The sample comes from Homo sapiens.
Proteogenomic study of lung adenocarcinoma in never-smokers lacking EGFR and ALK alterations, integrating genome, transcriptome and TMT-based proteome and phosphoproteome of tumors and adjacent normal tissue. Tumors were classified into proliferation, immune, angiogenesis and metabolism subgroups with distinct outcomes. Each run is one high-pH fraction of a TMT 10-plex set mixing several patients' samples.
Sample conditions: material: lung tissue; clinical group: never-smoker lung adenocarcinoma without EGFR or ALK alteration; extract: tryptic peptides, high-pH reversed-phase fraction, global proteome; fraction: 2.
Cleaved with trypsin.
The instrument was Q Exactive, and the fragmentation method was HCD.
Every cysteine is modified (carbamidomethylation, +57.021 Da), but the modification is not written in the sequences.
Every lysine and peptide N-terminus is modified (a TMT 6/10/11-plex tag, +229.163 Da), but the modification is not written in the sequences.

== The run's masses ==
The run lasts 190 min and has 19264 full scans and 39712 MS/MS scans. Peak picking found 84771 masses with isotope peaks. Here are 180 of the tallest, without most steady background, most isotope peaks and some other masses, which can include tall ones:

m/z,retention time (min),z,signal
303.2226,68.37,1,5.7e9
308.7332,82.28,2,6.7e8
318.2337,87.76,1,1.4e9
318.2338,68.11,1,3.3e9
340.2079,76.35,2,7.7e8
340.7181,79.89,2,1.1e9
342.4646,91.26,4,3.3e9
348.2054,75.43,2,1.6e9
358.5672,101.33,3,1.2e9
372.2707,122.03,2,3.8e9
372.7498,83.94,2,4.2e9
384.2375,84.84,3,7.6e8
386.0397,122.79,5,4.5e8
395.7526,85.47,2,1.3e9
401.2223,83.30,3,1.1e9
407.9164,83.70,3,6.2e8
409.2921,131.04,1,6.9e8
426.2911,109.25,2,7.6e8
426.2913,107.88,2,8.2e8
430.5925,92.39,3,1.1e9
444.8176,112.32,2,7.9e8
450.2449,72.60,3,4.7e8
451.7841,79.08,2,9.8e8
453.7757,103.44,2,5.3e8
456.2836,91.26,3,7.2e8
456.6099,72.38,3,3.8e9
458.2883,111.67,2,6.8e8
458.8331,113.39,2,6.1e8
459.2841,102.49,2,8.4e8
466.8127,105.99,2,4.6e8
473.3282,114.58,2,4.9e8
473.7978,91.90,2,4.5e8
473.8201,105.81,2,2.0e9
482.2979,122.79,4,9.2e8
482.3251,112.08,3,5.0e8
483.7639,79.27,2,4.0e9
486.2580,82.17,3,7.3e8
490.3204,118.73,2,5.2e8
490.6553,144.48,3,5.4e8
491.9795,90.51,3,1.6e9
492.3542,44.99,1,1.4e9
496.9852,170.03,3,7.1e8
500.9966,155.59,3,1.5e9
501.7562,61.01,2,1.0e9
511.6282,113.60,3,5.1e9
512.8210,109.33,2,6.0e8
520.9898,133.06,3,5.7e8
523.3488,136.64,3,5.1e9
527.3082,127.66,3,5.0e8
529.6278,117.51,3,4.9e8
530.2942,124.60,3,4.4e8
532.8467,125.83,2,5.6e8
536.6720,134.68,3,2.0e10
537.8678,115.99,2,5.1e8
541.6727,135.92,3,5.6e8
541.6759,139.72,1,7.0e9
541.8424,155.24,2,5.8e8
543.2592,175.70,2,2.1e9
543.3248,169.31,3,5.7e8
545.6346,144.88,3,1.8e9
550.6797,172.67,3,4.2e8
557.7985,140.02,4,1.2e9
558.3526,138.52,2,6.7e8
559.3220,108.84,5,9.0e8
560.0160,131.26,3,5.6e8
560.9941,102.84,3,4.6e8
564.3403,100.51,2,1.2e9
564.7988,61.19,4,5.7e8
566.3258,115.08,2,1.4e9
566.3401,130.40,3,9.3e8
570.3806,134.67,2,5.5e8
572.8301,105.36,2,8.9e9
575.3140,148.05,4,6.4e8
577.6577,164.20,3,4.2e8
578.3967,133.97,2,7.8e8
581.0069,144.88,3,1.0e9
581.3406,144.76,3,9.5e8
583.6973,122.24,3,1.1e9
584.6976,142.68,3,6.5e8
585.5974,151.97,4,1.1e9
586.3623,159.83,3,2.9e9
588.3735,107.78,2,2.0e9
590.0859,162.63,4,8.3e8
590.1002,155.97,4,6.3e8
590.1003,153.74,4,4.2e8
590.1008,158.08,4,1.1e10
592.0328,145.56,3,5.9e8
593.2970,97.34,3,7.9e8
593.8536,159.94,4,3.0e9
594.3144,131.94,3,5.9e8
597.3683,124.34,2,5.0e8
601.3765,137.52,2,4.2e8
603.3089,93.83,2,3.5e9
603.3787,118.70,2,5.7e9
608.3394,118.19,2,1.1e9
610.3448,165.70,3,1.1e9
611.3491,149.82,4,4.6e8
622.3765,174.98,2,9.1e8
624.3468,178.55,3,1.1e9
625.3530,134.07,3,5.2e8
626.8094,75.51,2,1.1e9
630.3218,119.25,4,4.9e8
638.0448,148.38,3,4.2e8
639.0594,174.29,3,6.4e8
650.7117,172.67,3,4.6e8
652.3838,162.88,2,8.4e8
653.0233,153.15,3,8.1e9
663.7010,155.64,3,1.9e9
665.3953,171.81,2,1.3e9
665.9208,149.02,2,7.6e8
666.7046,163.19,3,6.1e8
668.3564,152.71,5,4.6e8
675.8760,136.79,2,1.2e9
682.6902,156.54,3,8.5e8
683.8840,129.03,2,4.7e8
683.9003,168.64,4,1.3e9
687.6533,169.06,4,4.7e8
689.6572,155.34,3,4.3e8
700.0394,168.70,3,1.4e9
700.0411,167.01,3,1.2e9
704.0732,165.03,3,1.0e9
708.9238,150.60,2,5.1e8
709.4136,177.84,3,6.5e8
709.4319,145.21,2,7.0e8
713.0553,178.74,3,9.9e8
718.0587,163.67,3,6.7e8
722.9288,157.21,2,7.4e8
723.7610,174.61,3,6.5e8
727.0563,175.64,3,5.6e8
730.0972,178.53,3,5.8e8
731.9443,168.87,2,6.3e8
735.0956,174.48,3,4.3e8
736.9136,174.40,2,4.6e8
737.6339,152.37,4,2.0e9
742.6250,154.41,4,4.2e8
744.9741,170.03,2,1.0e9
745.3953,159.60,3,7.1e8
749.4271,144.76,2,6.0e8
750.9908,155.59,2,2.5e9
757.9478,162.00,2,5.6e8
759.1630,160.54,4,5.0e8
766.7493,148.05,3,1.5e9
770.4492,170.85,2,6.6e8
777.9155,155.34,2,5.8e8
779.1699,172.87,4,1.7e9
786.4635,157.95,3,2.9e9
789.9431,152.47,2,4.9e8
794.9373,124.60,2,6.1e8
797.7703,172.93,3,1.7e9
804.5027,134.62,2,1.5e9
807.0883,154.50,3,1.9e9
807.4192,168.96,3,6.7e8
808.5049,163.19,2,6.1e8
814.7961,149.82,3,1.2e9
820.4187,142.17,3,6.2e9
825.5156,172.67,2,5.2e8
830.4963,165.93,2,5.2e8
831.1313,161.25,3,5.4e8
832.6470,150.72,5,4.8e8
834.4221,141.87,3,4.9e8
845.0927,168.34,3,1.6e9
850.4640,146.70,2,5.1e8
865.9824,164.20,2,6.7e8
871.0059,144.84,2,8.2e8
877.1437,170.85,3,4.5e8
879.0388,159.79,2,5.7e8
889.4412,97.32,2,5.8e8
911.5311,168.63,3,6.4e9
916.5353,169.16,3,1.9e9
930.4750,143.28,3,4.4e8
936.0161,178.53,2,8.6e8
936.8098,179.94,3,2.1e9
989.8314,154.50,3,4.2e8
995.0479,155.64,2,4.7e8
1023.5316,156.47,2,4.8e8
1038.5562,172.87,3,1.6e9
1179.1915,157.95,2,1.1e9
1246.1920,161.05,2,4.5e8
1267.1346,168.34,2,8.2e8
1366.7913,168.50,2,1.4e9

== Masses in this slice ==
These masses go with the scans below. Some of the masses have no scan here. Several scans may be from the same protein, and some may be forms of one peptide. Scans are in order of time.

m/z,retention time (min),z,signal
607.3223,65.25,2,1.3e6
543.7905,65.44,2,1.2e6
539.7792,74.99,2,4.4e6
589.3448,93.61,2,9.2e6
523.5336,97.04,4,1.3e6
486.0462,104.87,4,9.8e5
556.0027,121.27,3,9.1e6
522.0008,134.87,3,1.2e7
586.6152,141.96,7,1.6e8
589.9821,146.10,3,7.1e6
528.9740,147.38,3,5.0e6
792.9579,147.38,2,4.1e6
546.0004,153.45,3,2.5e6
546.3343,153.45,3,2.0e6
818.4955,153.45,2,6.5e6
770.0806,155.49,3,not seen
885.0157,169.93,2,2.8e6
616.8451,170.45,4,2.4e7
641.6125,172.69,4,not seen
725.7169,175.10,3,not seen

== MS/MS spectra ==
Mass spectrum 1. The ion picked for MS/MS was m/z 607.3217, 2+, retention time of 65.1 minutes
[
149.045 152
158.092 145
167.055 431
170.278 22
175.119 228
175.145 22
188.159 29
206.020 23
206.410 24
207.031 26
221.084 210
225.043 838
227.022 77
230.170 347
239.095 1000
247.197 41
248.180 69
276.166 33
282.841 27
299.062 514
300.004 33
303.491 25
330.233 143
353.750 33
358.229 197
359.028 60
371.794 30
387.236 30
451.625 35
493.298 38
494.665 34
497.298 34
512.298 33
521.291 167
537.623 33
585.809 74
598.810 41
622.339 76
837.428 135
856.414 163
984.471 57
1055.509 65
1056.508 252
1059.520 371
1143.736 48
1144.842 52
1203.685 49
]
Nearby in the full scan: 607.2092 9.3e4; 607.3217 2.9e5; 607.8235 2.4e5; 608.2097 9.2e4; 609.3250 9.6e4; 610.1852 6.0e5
Peak assignments: 175.119 is y1; 276.166 is y2; 856.414 is y7; 358.229 is b1; 521.291 is b2; 622.339 is b3; 837.428 is b5; 158.092 is y1-NH3; 330.233 is a1; 493.298 is a2; 598.810 is precursor-NH3^2; 230.170 is intact tag
What it could be:
1. QYTSQTTR (moderate)

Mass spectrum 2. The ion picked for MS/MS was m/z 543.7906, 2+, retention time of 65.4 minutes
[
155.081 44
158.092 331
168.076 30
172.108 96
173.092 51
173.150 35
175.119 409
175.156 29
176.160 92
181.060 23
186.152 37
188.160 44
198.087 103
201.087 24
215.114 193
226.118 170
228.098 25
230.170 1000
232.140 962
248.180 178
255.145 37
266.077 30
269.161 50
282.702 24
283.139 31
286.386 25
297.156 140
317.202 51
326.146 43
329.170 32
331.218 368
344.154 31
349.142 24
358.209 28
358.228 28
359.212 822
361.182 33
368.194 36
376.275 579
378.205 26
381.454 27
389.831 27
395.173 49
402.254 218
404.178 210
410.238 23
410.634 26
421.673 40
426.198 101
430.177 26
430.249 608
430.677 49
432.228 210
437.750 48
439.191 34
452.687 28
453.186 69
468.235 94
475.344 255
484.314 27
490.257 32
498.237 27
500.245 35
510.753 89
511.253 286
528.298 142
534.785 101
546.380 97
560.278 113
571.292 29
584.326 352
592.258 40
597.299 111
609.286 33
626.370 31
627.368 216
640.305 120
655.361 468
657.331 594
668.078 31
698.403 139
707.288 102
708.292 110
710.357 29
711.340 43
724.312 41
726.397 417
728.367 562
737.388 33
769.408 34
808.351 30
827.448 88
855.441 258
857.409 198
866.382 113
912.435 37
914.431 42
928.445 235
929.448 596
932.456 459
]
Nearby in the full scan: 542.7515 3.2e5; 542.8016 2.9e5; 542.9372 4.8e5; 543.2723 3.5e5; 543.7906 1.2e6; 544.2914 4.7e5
Peak assignments: 175.119 is y1; 232.140 is y2; 361.182 is y3; 560.278 is y6; 657.331 is y7; 329.170 is y7^2; 728.367 is y8; 359.212 is b1; 430.249 is b2; 584.326 is b4; 655.361 is b5; 726.397 is b6; 855.441 is b7; 158.092 is y1-NH3; 215.114 is y2-NH3; 344.154 is y3-NH3; 640.305 is y7-NH3; 710.357 is y8-H2O; 711.340 is y8-NH3; 331.218 is a1; 402.254 is a2; 627.368 is a5; 698.403 is a6; 827.448 is a7; 534.785 is precursor-H2O^2; 155.081 is internal PG; 173.092 is internal AE-CO; 201.087 is internal AE; 226.118 is internal APG; 297.156 is internal APGA; 426.198 is internal PGAAE; 230.170 is intact tag
What it could be:
1. EAPGAAEGR (very high)

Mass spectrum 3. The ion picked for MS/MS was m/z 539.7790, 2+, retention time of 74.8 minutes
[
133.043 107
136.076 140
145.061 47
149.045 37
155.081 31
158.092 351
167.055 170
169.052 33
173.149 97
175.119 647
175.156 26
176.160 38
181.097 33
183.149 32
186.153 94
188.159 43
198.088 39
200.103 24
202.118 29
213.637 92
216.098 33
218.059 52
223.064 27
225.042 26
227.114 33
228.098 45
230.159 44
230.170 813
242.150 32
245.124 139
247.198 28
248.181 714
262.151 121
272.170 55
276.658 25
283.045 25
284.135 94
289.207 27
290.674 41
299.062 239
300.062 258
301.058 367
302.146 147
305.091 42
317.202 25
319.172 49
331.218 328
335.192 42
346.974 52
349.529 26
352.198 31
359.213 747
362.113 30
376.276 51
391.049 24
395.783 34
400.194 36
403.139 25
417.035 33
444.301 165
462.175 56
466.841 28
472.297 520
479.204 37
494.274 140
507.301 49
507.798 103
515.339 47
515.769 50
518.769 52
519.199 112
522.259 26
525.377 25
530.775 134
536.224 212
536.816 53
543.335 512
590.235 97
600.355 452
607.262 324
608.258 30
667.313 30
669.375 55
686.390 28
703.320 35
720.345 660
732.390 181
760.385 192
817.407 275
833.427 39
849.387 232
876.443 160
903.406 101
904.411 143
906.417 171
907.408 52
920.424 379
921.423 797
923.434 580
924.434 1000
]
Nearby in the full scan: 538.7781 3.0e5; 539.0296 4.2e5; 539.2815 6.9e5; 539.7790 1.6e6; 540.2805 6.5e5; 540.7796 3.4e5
Peak assignments: 175.119 is y1; 262.151 is y2; 319.172 is y3; 479.204 is y4; 536.224 is y5; 607.262 is y6; 720.345 is y7; 359.213 is b1; 472.297 is b2; 543.335 is b3; 600.355 is b4; 760.385 is b5; 817.407 is b6; 158.092 is y1-NH3; 245.124 is y2-NH3; 302.146 is y3-NH3; 462.175 is y4-NH3; 519.199 is y5-NH3; 590.235 is y6-NH3; 703.320 is y7-NH3; 331.218 is a1; 444.301 is a2; 515.339 is a3; 732.390 is a5; 530.775 is precursor-H2O^2; 145.061 is internal GS; 218.059 is internal GC; 242.150 is internal LAG; 305.091 is internal CGS; 362.113 is internal GCGS; 133.043 is imm(C(cam)); 230.170 is intact tag
What it could be:
1. ELAGCGSR (very high)

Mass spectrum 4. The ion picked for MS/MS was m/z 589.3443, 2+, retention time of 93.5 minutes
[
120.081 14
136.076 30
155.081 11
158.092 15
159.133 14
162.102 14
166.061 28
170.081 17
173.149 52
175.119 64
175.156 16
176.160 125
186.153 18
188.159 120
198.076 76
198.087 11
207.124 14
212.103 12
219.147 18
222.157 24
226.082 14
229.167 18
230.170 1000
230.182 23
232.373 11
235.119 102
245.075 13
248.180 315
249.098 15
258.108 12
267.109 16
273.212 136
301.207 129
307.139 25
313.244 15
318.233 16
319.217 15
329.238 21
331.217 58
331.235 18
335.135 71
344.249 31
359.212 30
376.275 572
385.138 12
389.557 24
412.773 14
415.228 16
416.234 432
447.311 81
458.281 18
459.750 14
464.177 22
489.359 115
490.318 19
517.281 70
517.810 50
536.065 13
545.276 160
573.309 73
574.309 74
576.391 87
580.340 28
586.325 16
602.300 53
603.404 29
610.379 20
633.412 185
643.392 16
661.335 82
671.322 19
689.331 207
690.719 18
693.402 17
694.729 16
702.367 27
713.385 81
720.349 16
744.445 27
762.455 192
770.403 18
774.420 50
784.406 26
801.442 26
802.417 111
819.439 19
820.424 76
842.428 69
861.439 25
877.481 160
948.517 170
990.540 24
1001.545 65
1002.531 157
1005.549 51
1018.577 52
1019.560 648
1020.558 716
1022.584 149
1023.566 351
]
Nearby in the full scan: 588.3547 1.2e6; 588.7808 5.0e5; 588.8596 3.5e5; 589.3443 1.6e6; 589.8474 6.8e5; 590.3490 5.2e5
Peak assignments: 376.275 is y1; 489.359 is y2; 576.391 is y3; 633.412 is y4; 762.455 is y5; 877.481 is y6; 301.207 is b1; 416.234 is b2; 545.276 is b3; 602.300 is b4; 689.331 is b5; 802.417 is b6; 744.445 is y5-H2O; 671.322 is b5-H2O; 784.406 is b6-H2O; 273.212 is a1; 517.281 is a3; 661.335 is a5; 774.420 is a6; 580.340 is precursor-H2O^2; 230.170 is intact tag
What it could be:
1. ADEGSLK (very high)

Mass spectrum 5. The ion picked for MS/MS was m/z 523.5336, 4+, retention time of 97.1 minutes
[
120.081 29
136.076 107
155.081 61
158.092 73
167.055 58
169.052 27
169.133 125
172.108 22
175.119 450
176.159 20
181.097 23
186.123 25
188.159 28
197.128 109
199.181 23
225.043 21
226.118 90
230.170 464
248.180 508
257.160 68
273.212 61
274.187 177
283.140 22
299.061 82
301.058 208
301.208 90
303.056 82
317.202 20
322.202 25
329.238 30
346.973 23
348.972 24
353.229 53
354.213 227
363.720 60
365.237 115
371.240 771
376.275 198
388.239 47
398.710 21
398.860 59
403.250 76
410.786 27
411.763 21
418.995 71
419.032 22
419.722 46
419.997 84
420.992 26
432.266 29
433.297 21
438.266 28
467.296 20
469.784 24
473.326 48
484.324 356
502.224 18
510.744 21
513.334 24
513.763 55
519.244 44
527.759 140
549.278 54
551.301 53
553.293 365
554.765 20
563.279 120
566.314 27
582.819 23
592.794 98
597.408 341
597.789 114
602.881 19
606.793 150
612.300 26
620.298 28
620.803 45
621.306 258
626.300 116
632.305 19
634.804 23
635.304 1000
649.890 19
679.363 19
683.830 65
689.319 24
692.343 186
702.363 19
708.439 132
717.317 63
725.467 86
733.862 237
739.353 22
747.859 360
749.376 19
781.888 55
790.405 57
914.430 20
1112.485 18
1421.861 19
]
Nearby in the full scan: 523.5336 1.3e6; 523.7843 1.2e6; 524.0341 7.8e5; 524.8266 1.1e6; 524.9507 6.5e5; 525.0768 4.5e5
Peak assignments: 175.119 is y1; 274.187 is y2; 371.240 is y3; 186.123 is y3^2; 484.324 is y4; 597.408 is y5; 725.467 is y6; 411.763 is y7^2; 301.208 is b1; 438.266 is b2; 553.293 is b3; 419.722 is b5^2; 527.759 is b7^2; 563.279 is b8^2; 606.793 is b9^2; 635.304 is b10^2; 683.830 is b11^2; 747.859 is b12^2; 158.092 is y1-NH3; 257.160 is y2-NH3; 353.229 is y3-H2O; 354.213 is y3-NH3; 467.296 is y4-NH3; 708.439 is y6-NH3; 403.250 is y7-NH3^2; 519.244 is b7-NH3^2; 554.765 is b8-NH3^2; 597.789 is b9-H2O^2; 626.300 is b10-H2O^2; 739.353 is b12-NH3^2; 273.212 is a1; 155.081 is internal GP; 169.133 is internal PV-CO; 197.128 is internal PV; 226.118 is internal PQ; 283.140 is internal GPQ; 502.224 is internal ERSE; 230.170 is intact tag
What it could be:
1. AHDERSEASGPQLLPVR (very high)

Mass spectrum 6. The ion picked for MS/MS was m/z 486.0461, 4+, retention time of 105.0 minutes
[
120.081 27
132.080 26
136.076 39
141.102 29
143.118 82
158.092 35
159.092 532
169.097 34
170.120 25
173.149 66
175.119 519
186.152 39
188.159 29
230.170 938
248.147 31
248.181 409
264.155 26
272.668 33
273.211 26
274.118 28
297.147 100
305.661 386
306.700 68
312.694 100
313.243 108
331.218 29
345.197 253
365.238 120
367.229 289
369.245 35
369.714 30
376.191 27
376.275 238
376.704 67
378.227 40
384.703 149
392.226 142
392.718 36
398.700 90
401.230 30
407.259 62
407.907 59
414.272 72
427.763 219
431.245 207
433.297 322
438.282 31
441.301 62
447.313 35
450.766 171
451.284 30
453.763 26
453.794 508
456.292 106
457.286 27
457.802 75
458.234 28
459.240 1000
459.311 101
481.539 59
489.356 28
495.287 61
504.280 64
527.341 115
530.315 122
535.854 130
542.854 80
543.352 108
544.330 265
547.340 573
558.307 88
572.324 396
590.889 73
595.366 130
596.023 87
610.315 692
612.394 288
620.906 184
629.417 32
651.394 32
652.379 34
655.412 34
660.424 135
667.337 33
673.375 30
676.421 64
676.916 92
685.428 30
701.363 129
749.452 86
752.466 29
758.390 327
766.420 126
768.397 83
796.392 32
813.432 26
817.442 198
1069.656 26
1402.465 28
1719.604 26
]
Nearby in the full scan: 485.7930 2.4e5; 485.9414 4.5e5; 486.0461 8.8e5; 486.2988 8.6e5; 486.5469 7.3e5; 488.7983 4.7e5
Peak assignments: 175.119 is y1; 331.218 is y2; 612.394 is y5; 306.700 is y5^2; 535.854 is y7^2; 620.906 is y9^2; 414.272 is y9^3; 685.428 is y10^2; 457.286 is y10^3; 345.197 is b1; 459.240 is b2; 572.324 is b3; 701.363 is b4; 758.390 is b5; 158.092 is y1-NH3; 595.366 is y5-NH3; 527.341 is y7-NH3^2; 676.421 is y10-H2O^2; 676.916 is y10-NH3^2; 431.245 is a2; 544.330 is a3; 673.375 is a4; 481.539 is precursor-H2O^4; 438.282 is internal PAIR; 629.417 is internal GITK; 230.170 is intact tag
What it could be:
1. DNIQ[+0.9840]GITKPAIRR (very high)

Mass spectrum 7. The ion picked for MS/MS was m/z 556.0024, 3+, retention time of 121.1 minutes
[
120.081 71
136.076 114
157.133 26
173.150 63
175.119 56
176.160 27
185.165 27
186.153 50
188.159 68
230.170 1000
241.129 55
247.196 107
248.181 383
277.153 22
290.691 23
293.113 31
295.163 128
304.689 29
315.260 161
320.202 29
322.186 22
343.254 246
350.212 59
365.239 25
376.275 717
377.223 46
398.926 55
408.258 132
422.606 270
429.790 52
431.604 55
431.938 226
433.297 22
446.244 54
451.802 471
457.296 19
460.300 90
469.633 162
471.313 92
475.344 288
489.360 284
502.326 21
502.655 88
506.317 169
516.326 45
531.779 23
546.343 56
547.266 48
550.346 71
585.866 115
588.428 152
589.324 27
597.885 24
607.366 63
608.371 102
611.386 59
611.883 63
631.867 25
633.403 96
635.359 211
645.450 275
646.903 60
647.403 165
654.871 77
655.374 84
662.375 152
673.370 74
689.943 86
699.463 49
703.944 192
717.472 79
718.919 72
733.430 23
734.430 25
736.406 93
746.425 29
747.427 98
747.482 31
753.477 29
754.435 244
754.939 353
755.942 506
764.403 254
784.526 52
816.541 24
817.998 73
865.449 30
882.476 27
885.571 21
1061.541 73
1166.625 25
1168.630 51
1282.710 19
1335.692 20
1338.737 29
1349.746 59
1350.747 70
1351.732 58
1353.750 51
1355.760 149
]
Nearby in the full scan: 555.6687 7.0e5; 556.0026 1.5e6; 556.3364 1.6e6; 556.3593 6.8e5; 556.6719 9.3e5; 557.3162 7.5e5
Peak assignments: 376.275 is y1; 489.360 is y2; 588.428 is y3; 645.450 is y4; 451.802 is y6^2; 516.326 is y7^2; 662.375 is y9^2; 343.254 is b1; 506.317 is b2; 635.359 is b3; 764.403 is b4; 865.449 is b5; 589.324 is b8^2; 784.526 is y5-NH3; 885.571 is y6-NH3; 1061.541 is b7-NH3; 315.260 is a1; 607.366 is a3; 736.406 is a4; 136.076 is imm(Y); 230.170 is intact tag
What it could be:
1. IYEETRGVLK (very high)

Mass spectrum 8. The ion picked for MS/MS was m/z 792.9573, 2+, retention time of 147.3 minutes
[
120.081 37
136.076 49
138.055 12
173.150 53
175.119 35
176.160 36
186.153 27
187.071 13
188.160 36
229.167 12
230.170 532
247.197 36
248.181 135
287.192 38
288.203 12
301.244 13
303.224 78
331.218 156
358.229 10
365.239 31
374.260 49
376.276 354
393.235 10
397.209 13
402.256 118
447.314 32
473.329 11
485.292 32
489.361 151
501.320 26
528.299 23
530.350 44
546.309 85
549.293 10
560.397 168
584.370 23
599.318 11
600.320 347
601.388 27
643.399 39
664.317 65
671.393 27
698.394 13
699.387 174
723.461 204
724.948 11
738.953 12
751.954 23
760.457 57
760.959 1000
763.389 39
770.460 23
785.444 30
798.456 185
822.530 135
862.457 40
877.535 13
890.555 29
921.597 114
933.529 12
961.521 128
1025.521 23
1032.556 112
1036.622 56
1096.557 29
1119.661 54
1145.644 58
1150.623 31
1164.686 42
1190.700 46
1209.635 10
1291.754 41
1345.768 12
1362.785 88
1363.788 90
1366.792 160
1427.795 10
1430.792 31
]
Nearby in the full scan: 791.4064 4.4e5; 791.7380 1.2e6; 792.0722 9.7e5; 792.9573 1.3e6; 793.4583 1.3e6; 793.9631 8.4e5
Peak assignments: 376.276 is y1; 489.361 is y2; 560.397 is y3; 723.461 is y4; 822.530 is y5; 921.597 is y6; 1036.622 is y7; 331.218 is b1; 402.256 is b2; 549.293 is b3; 664.317 is b4; 763.389 is b5; 862.457 is b6; 1025.521 is b7; 1096.557 is b8; 1209.635 is b9; 1119.661 is y8-CH4SO; 1190.700 is y9-CH4SO; 485.292 is b3-CH4SO; 600.320 is b4-CH4SO; 699.387 is b5-CH4SO; 798.456 is b6-CH4SO; 961.521 is b7-CH4SO; 1032.556 is b8-CH4SO; 1145.644 is b9-CH4SO; 303.224 is a1; 374.260 is a2; 760.959 is precursor-CH4SO^2; 136.076 is imm(Y); 230.170 is intact tag
What it could be:
1. TAM[+15.9949]DVVYALK (very high)

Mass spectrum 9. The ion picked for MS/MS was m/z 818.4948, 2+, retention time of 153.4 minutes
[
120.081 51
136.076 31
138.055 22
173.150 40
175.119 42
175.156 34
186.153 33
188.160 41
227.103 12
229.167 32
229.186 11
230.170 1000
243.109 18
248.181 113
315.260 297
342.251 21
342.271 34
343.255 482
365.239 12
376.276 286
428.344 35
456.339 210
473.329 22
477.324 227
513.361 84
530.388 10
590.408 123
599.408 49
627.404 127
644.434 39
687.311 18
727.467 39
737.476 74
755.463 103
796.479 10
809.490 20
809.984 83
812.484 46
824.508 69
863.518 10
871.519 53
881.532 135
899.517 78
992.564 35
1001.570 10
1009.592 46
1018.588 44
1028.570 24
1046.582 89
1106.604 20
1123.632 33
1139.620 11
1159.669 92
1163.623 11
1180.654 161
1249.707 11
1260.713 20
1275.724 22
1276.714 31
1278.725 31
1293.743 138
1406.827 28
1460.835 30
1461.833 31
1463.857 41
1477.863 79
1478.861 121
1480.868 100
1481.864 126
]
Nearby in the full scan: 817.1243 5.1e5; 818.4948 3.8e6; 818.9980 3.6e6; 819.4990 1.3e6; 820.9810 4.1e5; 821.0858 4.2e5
Peak assignments: 376.276 is y1; 477.324 is y2; 590.408 is y3; 737.476 is y4; 824.508 is y5; 881.532 is y6; 1009.592 is y7; 1123.632 is y8; 1180.654 is y9; 1293.743 is y10; 343.255 is b1; 456.339 is b2; 513.361 is b3; 627.404 is b4; 755.463 is b5; 812.484 is b6; 899.517 is b7; 1046.582 is b8; 1159.669 is b9; 1260.713 is b10; 863.518 is y6-H2O; 992.564 is y7-NH3; 1106.604 is y8-NH3; 1163.623 is y9-NH3; 1275.724 is y10-H2O; 1276.714 is y10-NH3; 1028.570 is b8-H2O; 315.260 is a1; 428.344 is a2; 599.408 is a4; 727.467 is a5; 871.519 is a7; 1018.588 is a8; 809.490 is precursor-H2O^2; 809.984 is precursor-NH3^2; 243.109 is internal NQ; 120.081 is imm(F); 230.170 is intact tag
What it could be:
1. ILGNQGSFLTK (very high)

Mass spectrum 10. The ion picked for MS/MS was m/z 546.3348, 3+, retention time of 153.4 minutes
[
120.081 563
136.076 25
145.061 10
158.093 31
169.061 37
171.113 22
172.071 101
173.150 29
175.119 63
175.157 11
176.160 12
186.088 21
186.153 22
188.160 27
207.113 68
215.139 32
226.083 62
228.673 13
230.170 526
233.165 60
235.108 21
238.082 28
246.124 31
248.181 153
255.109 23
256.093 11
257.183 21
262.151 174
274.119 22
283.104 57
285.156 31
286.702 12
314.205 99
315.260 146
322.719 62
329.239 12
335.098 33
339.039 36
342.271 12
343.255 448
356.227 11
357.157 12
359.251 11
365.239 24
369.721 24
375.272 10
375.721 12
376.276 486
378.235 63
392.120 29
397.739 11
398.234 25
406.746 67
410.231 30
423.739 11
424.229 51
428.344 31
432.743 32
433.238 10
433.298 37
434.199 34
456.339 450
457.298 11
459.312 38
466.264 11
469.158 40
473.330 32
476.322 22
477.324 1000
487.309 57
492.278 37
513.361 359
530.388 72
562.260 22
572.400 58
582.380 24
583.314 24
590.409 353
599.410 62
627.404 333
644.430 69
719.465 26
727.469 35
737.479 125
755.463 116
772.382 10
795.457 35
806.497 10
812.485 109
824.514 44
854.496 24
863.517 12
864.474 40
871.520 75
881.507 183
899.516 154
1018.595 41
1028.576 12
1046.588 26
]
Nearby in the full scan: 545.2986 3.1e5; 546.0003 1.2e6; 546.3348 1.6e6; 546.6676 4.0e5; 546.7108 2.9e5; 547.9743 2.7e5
Peak assignments: 376.276 is y1; 477.324 is y2; 590.409 is y3; 737.479 is y4; 824.514 is y5; 343.255 is b1; 456.339 is b2; 513.361 is b3; 627.404 is b4; 755.463 is b5; 812.485 is b6; 899.516 is b7; 1046.588 is b8; 359.251 is y1-NH3; 459.312 is y2-H2O; 572.400 is y3-H2O; 286.702 is y3-H2O^2; 719.465 is y4-H2O; 806.497 is y5-H2O; 863.517 is y6-H2O; 795.457 is b6-NH3; 881.507 is b7-H2O; 1028.576 is b8-H2O; 315.260 is a1; 428.344 is a2; 599.410 is a4; 727.469 is a5; 871.520 is a7; 1018.595 is a8; 145.061 is internal GS; 158.093 is internal QG-CO; 171.113 is internal LG; 172.071 is internal GN; 186.088 is internal QG; 207.113 is internal SF-CO; 215.139 is internal LT; 235.108 is internal SF; 285.156 is internal LGN; 120.081 is imm(F); 230.170 is intact tag
What it could be:
1. ILGNQGSFLTK as its M+1 isotope (very high)

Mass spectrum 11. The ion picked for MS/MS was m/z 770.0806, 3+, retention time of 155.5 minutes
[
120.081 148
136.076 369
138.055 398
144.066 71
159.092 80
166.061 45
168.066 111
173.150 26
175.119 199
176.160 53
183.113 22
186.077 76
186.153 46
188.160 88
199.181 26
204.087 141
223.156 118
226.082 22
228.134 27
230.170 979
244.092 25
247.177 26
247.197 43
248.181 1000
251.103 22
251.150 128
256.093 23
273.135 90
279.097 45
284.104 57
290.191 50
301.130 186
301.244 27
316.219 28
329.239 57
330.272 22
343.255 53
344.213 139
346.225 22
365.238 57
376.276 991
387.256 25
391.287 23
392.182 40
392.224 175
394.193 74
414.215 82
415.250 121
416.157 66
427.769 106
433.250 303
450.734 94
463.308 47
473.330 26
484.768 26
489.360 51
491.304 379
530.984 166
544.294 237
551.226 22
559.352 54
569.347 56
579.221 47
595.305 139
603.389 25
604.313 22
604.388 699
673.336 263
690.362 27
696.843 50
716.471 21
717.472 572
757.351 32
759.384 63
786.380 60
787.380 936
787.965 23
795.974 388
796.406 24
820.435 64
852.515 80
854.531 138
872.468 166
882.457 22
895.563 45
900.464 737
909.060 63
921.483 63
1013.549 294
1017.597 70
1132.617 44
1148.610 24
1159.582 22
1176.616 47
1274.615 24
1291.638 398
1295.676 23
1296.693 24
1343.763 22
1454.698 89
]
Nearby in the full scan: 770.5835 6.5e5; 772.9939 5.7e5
Peak assignments: 376.276 is y1; 491.304 is y2; 604.388 is y3; 717.472 is y4; 854.531 is y5; 427.769 is y5^2; 1017.597 is y6; 1132.617 is y7; 1295.676 is y8; 344.213 is b1; 415.250 is b2; 544.294 is b3; 673.336 is b4; 787.380 is b5; 900.464 is b6; 1013.549 is b7; 1176.616 is b8; 1291.638 is b9; 1454.698 is b10; 882.457 is b6-H2O; 1159.582 is b8-NH3; 1274.615 is b9-NH3; 316.219 is a1; 387.256 is a2; 759.384 is a5; 872.468 is a6; 1148.610 is a8; 223.156 is internal HL-CO; 226.082 is internal EN-H2O; 228.134 is internal NL; 244.092 is internal EN; 251.103 is internal YD-CO; 251.150 is internal HL; 273.135 is internal YH-CO; 279.097 is internal YD; 301.130 is internal YH; 392.182 is internal IYD; 414.215 is internal YHL; 416.157 is internal DYH; 579.221 is internal YDYH; 136.076 is imm(Y); 230.170 is intact tag
What it could be:
1. NAEENLIYDYHLIDK (very high)

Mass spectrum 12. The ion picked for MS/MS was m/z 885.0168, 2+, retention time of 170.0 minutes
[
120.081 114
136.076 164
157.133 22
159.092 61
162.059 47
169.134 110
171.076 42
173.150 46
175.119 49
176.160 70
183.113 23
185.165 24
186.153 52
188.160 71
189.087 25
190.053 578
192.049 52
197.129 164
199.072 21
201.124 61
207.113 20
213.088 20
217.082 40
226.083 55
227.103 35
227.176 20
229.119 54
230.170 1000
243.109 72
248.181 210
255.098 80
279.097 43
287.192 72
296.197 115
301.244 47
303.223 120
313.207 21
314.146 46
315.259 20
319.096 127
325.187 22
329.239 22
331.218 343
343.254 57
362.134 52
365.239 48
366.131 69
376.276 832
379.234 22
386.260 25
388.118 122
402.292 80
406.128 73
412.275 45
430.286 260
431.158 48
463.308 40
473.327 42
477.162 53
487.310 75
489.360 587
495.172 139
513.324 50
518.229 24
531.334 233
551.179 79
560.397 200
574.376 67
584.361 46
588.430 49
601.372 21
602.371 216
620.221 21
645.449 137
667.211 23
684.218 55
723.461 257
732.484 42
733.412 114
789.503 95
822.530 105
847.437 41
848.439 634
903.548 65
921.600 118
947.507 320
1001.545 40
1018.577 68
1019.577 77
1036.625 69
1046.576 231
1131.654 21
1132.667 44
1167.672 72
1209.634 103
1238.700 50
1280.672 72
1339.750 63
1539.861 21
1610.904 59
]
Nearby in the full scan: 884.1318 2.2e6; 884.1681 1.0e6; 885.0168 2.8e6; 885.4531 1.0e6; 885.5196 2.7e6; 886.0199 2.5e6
Against scan 8, the neutral mass is about 184.12 Da heavier. The peaks in common include scan 8's b1, y1, y2, y3, y4, y5, y6 and y7. Moved by the same mass: scan 8's b3 to 733.412 (b5 here), b4 to 848.439 (b6 here), b5 to 947.507 (b7 here), b6 to 1046.576 (b8 here), b7 to 1209.634 (b9 here).
Peak assignments: 376.276 is y1; 489.360 is y2; 560.397 is y3; 723.461 is y4; 822.530 is y5; 921.600 is y6; 1036.625 is y7; 1167.672 is y8; 1238.700 is y9; 1339.750 is y10; 331.218 is b1; 430.286 is b2; 531.334 is b3; 602.371 is b4; 733.412 is b5; 848.439 is b6; 947.507 is b7; 1046.576 is b8; 1209.634 is b9; 1280.672 is b10; 412.275 is b2-H2O; 513.324 is b3-H2O; 584.361 is b4-H2O; 303.223 is a1; 402.292 is a2; 574.376 is a4; 1018.577 is a8; 183.113 is internal VT-H2O; 201.124 is internal VT; 136.076 is imm(Y); 230.170 is intact tag; 1019.577 is a8 M+1
What it could be:
1. TVTAMDVVYALK (very high)

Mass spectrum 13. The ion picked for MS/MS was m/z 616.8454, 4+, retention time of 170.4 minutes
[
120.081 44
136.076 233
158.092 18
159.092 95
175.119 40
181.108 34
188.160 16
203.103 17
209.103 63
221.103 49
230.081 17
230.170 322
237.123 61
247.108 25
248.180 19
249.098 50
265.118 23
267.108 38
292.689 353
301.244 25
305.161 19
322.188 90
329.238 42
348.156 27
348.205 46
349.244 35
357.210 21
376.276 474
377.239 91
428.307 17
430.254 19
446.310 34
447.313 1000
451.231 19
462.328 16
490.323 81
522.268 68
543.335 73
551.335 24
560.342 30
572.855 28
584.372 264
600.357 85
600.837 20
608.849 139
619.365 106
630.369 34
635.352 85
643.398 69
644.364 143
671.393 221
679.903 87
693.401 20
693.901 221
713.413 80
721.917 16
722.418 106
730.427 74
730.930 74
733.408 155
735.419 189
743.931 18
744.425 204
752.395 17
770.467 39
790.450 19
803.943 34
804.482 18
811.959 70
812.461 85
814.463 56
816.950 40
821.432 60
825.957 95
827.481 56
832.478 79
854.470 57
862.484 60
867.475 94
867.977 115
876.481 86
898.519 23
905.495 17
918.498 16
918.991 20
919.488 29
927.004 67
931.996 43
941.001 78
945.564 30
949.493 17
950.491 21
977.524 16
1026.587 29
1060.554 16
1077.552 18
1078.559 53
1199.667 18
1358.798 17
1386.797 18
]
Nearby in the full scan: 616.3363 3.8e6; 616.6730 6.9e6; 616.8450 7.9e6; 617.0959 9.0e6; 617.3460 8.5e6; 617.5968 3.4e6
Peak assignments: 376.276 is y1; 447.313 is y2; 584.372 is y3; 292.689 is y3^2; 713.413 is y4; 357.210 is y4^2; 814.463 is y5; 977.524 is y6; 816.950 is y12^2; 377.239 is b1; 490.323 is b2; 619.365 is b3; 733.408 is b4; 832.478 is b5; 945.564 is b6; 551.335 is b7^2; 608.849 is b8^2; 644.364 is b9^2; 1386.797 is b10; 693.901 is b10^2; 744.425 is b11^2; 825.957 is b12^2; 876.481 is b13^2; 941.001 is b14^2; 348.205 is y4-H2O^2; 1060.554 is y7-H2O; 1199.667 is b8-NH3; 735.419 is b11-H2O^2; 867.475 is b13-H2O^2; 931.996 is b14-H2O^2; 349.244 is a1; 462.328 is a2; 804.482 is a5; 1358.798 is a10; 181.108 is internal HA-CO; 209.103 is internal HA; 237.123 is internal TY-CO; 247.108 is internal TY-H2O; 249.098 is internal EH-H2O; 265.118 is internal TY; 267.108 is internal EH; 120.081 is imm(F); 136.076 is imm(Y); 230.170 is intact tag; 867.977 is b13-H2O^2 M+1
What it could be:
1. FLENVIRDAVTYTEHAK (very high)

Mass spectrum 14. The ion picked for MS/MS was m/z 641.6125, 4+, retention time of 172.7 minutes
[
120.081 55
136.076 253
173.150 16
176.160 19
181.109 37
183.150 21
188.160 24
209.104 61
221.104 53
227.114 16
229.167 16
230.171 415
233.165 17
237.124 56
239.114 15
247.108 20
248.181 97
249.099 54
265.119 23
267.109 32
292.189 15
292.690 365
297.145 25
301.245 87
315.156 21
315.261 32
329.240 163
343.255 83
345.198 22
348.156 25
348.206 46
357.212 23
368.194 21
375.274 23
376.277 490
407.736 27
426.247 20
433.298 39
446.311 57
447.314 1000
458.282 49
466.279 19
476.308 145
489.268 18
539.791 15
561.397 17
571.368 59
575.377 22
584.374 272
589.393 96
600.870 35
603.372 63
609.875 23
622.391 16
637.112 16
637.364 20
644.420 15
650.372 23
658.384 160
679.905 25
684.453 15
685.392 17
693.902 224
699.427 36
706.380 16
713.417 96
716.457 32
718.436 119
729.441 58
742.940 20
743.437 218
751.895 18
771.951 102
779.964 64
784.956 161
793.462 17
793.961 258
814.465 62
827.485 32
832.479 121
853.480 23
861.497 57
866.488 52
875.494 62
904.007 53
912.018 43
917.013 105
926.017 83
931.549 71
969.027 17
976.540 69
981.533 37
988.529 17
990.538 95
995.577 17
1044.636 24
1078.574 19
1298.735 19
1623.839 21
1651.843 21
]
Relative to scan 13, this peptide measures about 99.07 Da heavier. Recurring here: that scan's y1, y2, y3, y3^2, y4, y4^2 and y5. Moved by the same mass: scan 13's b1 to 476.308 (b2 here), b2 to 589.393 (b3 here), b3 to 718.436 (b4 here), b4 to 832.479 (b5 here), b5 to 931.549 (b6 here).
Peak assignments: 376.277 is y1; 447.314 is y2; 584.374 is y3; 292.690 is y3^2; 713.417 is y4; 357.212 is y4^2; 814.465 is y5; 407.736 is y5^2; 489.268 is y6^2; 1078.574 is y7; 539.791 is y7^2; 866.488 is y13^2; 329.240 is b1; 476.308 is b2; 589.393 is b3; 718.436 is b4; 832.479 is b5; 931.549 is b6; 1044.636 is b7; 600.870 is b8^2; 658.384 is b9^2; 693.902 is b10^2; 743.437 is b11^2; 793.961 is b12^2; 875.494 is b13^2; 926.017 is b14^2; 990.538 is b15^2; 706.380 is b16^3; 348.206 is y4-H2O^2; 751.895 is y11-NH3^2; 1298.735 is b9-NH3; 685.392 is b10-NH3^2; 784.956 is b12-H2O^2; 917.013 is b14-H2O^2; 981.533 is b15-H2O^2; 301.245 is a1; 561.397 is a3; 637.112 is precursor-H2O^4; 637.364 is precursor-NH3^4; 181.109 is internal HA-CO; 209.104 is internal HA; 237.124 is internal TY-CO; 239.114 is internal EH-CO; 247.108 is internal TY-H2O; 249.099 is internal EH-H2O; 265.119 is internal TY; 267.109 is internal EH; 120.081 is imm(F); 136.076 is imm(Y); 230.171 is intact tag
What it could be:
1. VFLENVIRDAVTYTEHAK (very high)

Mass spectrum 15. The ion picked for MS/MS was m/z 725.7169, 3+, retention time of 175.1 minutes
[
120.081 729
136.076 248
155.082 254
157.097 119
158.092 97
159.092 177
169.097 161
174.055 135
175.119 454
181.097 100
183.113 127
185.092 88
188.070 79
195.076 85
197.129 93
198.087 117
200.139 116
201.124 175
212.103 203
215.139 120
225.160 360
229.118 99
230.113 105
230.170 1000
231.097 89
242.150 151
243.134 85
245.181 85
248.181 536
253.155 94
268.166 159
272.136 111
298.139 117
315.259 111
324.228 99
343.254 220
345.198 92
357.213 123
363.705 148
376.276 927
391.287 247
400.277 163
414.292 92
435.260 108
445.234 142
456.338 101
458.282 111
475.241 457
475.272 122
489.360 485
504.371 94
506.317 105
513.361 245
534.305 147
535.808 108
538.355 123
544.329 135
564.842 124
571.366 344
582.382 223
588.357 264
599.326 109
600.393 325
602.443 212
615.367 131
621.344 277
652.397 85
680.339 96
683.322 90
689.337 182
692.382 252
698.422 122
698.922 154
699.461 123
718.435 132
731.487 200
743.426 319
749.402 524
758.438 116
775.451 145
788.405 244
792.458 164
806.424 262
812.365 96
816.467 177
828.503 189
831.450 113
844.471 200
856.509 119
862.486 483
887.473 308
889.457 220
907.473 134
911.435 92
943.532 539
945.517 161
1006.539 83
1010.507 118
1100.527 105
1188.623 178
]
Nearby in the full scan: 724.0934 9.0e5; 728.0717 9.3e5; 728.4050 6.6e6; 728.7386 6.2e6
Peak assignments: 175.119 is y1; 475.241 is y3; 689.337 is y5; 788.405 is y6; 887.473 is y7; 400.277 is b2; 513.361 is b3; 600.393 is b4; 699.461 is b5; 828.503 is b6; 943.532 is b7; 1188.623 is b9; 158.092 is y1-NH3; 272.136 is y2-NH3; 582.382 is b4-H2O; 159.092 is imm(W); 230.170 is intact tag
What it could be:
1. GLLSVEDMNVVVVDWNR as its M+1 isotope (low)
2. GLLSVEDMN[+0.9840]VVVVDWNR (very low)
Deamidation and a 13C precursor both add about 1 Da.

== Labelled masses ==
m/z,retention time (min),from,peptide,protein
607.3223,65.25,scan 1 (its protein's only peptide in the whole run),QYTSQTTR (uncertain),"VIRMA, if the peptide is right (rests on one peptide)"
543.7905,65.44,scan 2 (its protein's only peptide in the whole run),EAPGAAEGR,SLC12A9 (rests on one peptide)
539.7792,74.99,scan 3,ELAGCGSR,NADK2
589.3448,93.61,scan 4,ADEGSLK,TCN1
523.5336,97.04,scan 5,AHDERSEASGPQLLPVR,NADK2
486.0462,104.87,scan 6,DNIQ[+0.9840]GITKPAIRR,H4C1
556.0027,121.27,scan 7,IYEETRGVLK,H4C1
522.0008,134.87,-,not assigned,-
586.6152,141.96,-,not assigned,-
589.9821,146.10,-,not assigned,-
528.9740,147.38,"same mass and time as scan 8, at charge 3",TAM[+15.9949]DVVYALK,H4C1
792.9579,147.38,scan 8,TAM[+15.9949]DVVYALK,H4C1
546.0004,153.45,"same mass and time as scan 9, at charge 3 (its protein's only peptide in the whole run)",ILGNQGSFLTK,CD4 (rests on one peptide)
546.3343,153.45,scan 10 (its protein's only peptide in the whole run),ILGNQGSFLTK as its M+1 isotope,CD4 (rests on one peptide)
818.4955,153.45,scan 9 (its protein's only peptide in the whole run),ILGNQGSFLTK,CD4 (rests on one peptide)
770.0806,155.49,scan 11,NAEENLIYDYHLIDK,TCN1
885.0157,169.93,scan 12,TVTAMDVVYALK,H4C1
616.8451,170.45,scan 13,FLENVIRDAVTYTEHAK,H4C1
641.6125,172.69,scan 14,VFLENVIRDAVTYTEHAK,H4C1
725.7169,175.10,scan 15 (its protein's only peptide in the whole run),GLLSVEDMNVVVVDWNR as its M+1 isotope (uncertain),LIPH (rests on one peptide)

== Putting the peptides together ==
- Scans 3 and 5: 2 peptides of NAD kinase 2, mitochondrial (NADK2, Q4G0N4). These scans cover residues 54-61 and 257-273 of its 442 residues.
- Scans 4 and 11: 2 peptides of Transcobalamin-1 (TCN1, P20061). These scans cover residues 107-121 and 209-215 of its 433 residues.
- Scans 6, 7, 8, 12, 13 and 14: 6 peptides of Histone H4 (H4C1, P62805). These scans cover residues 25-37, 51-78 and 81-92 of its 103 residues.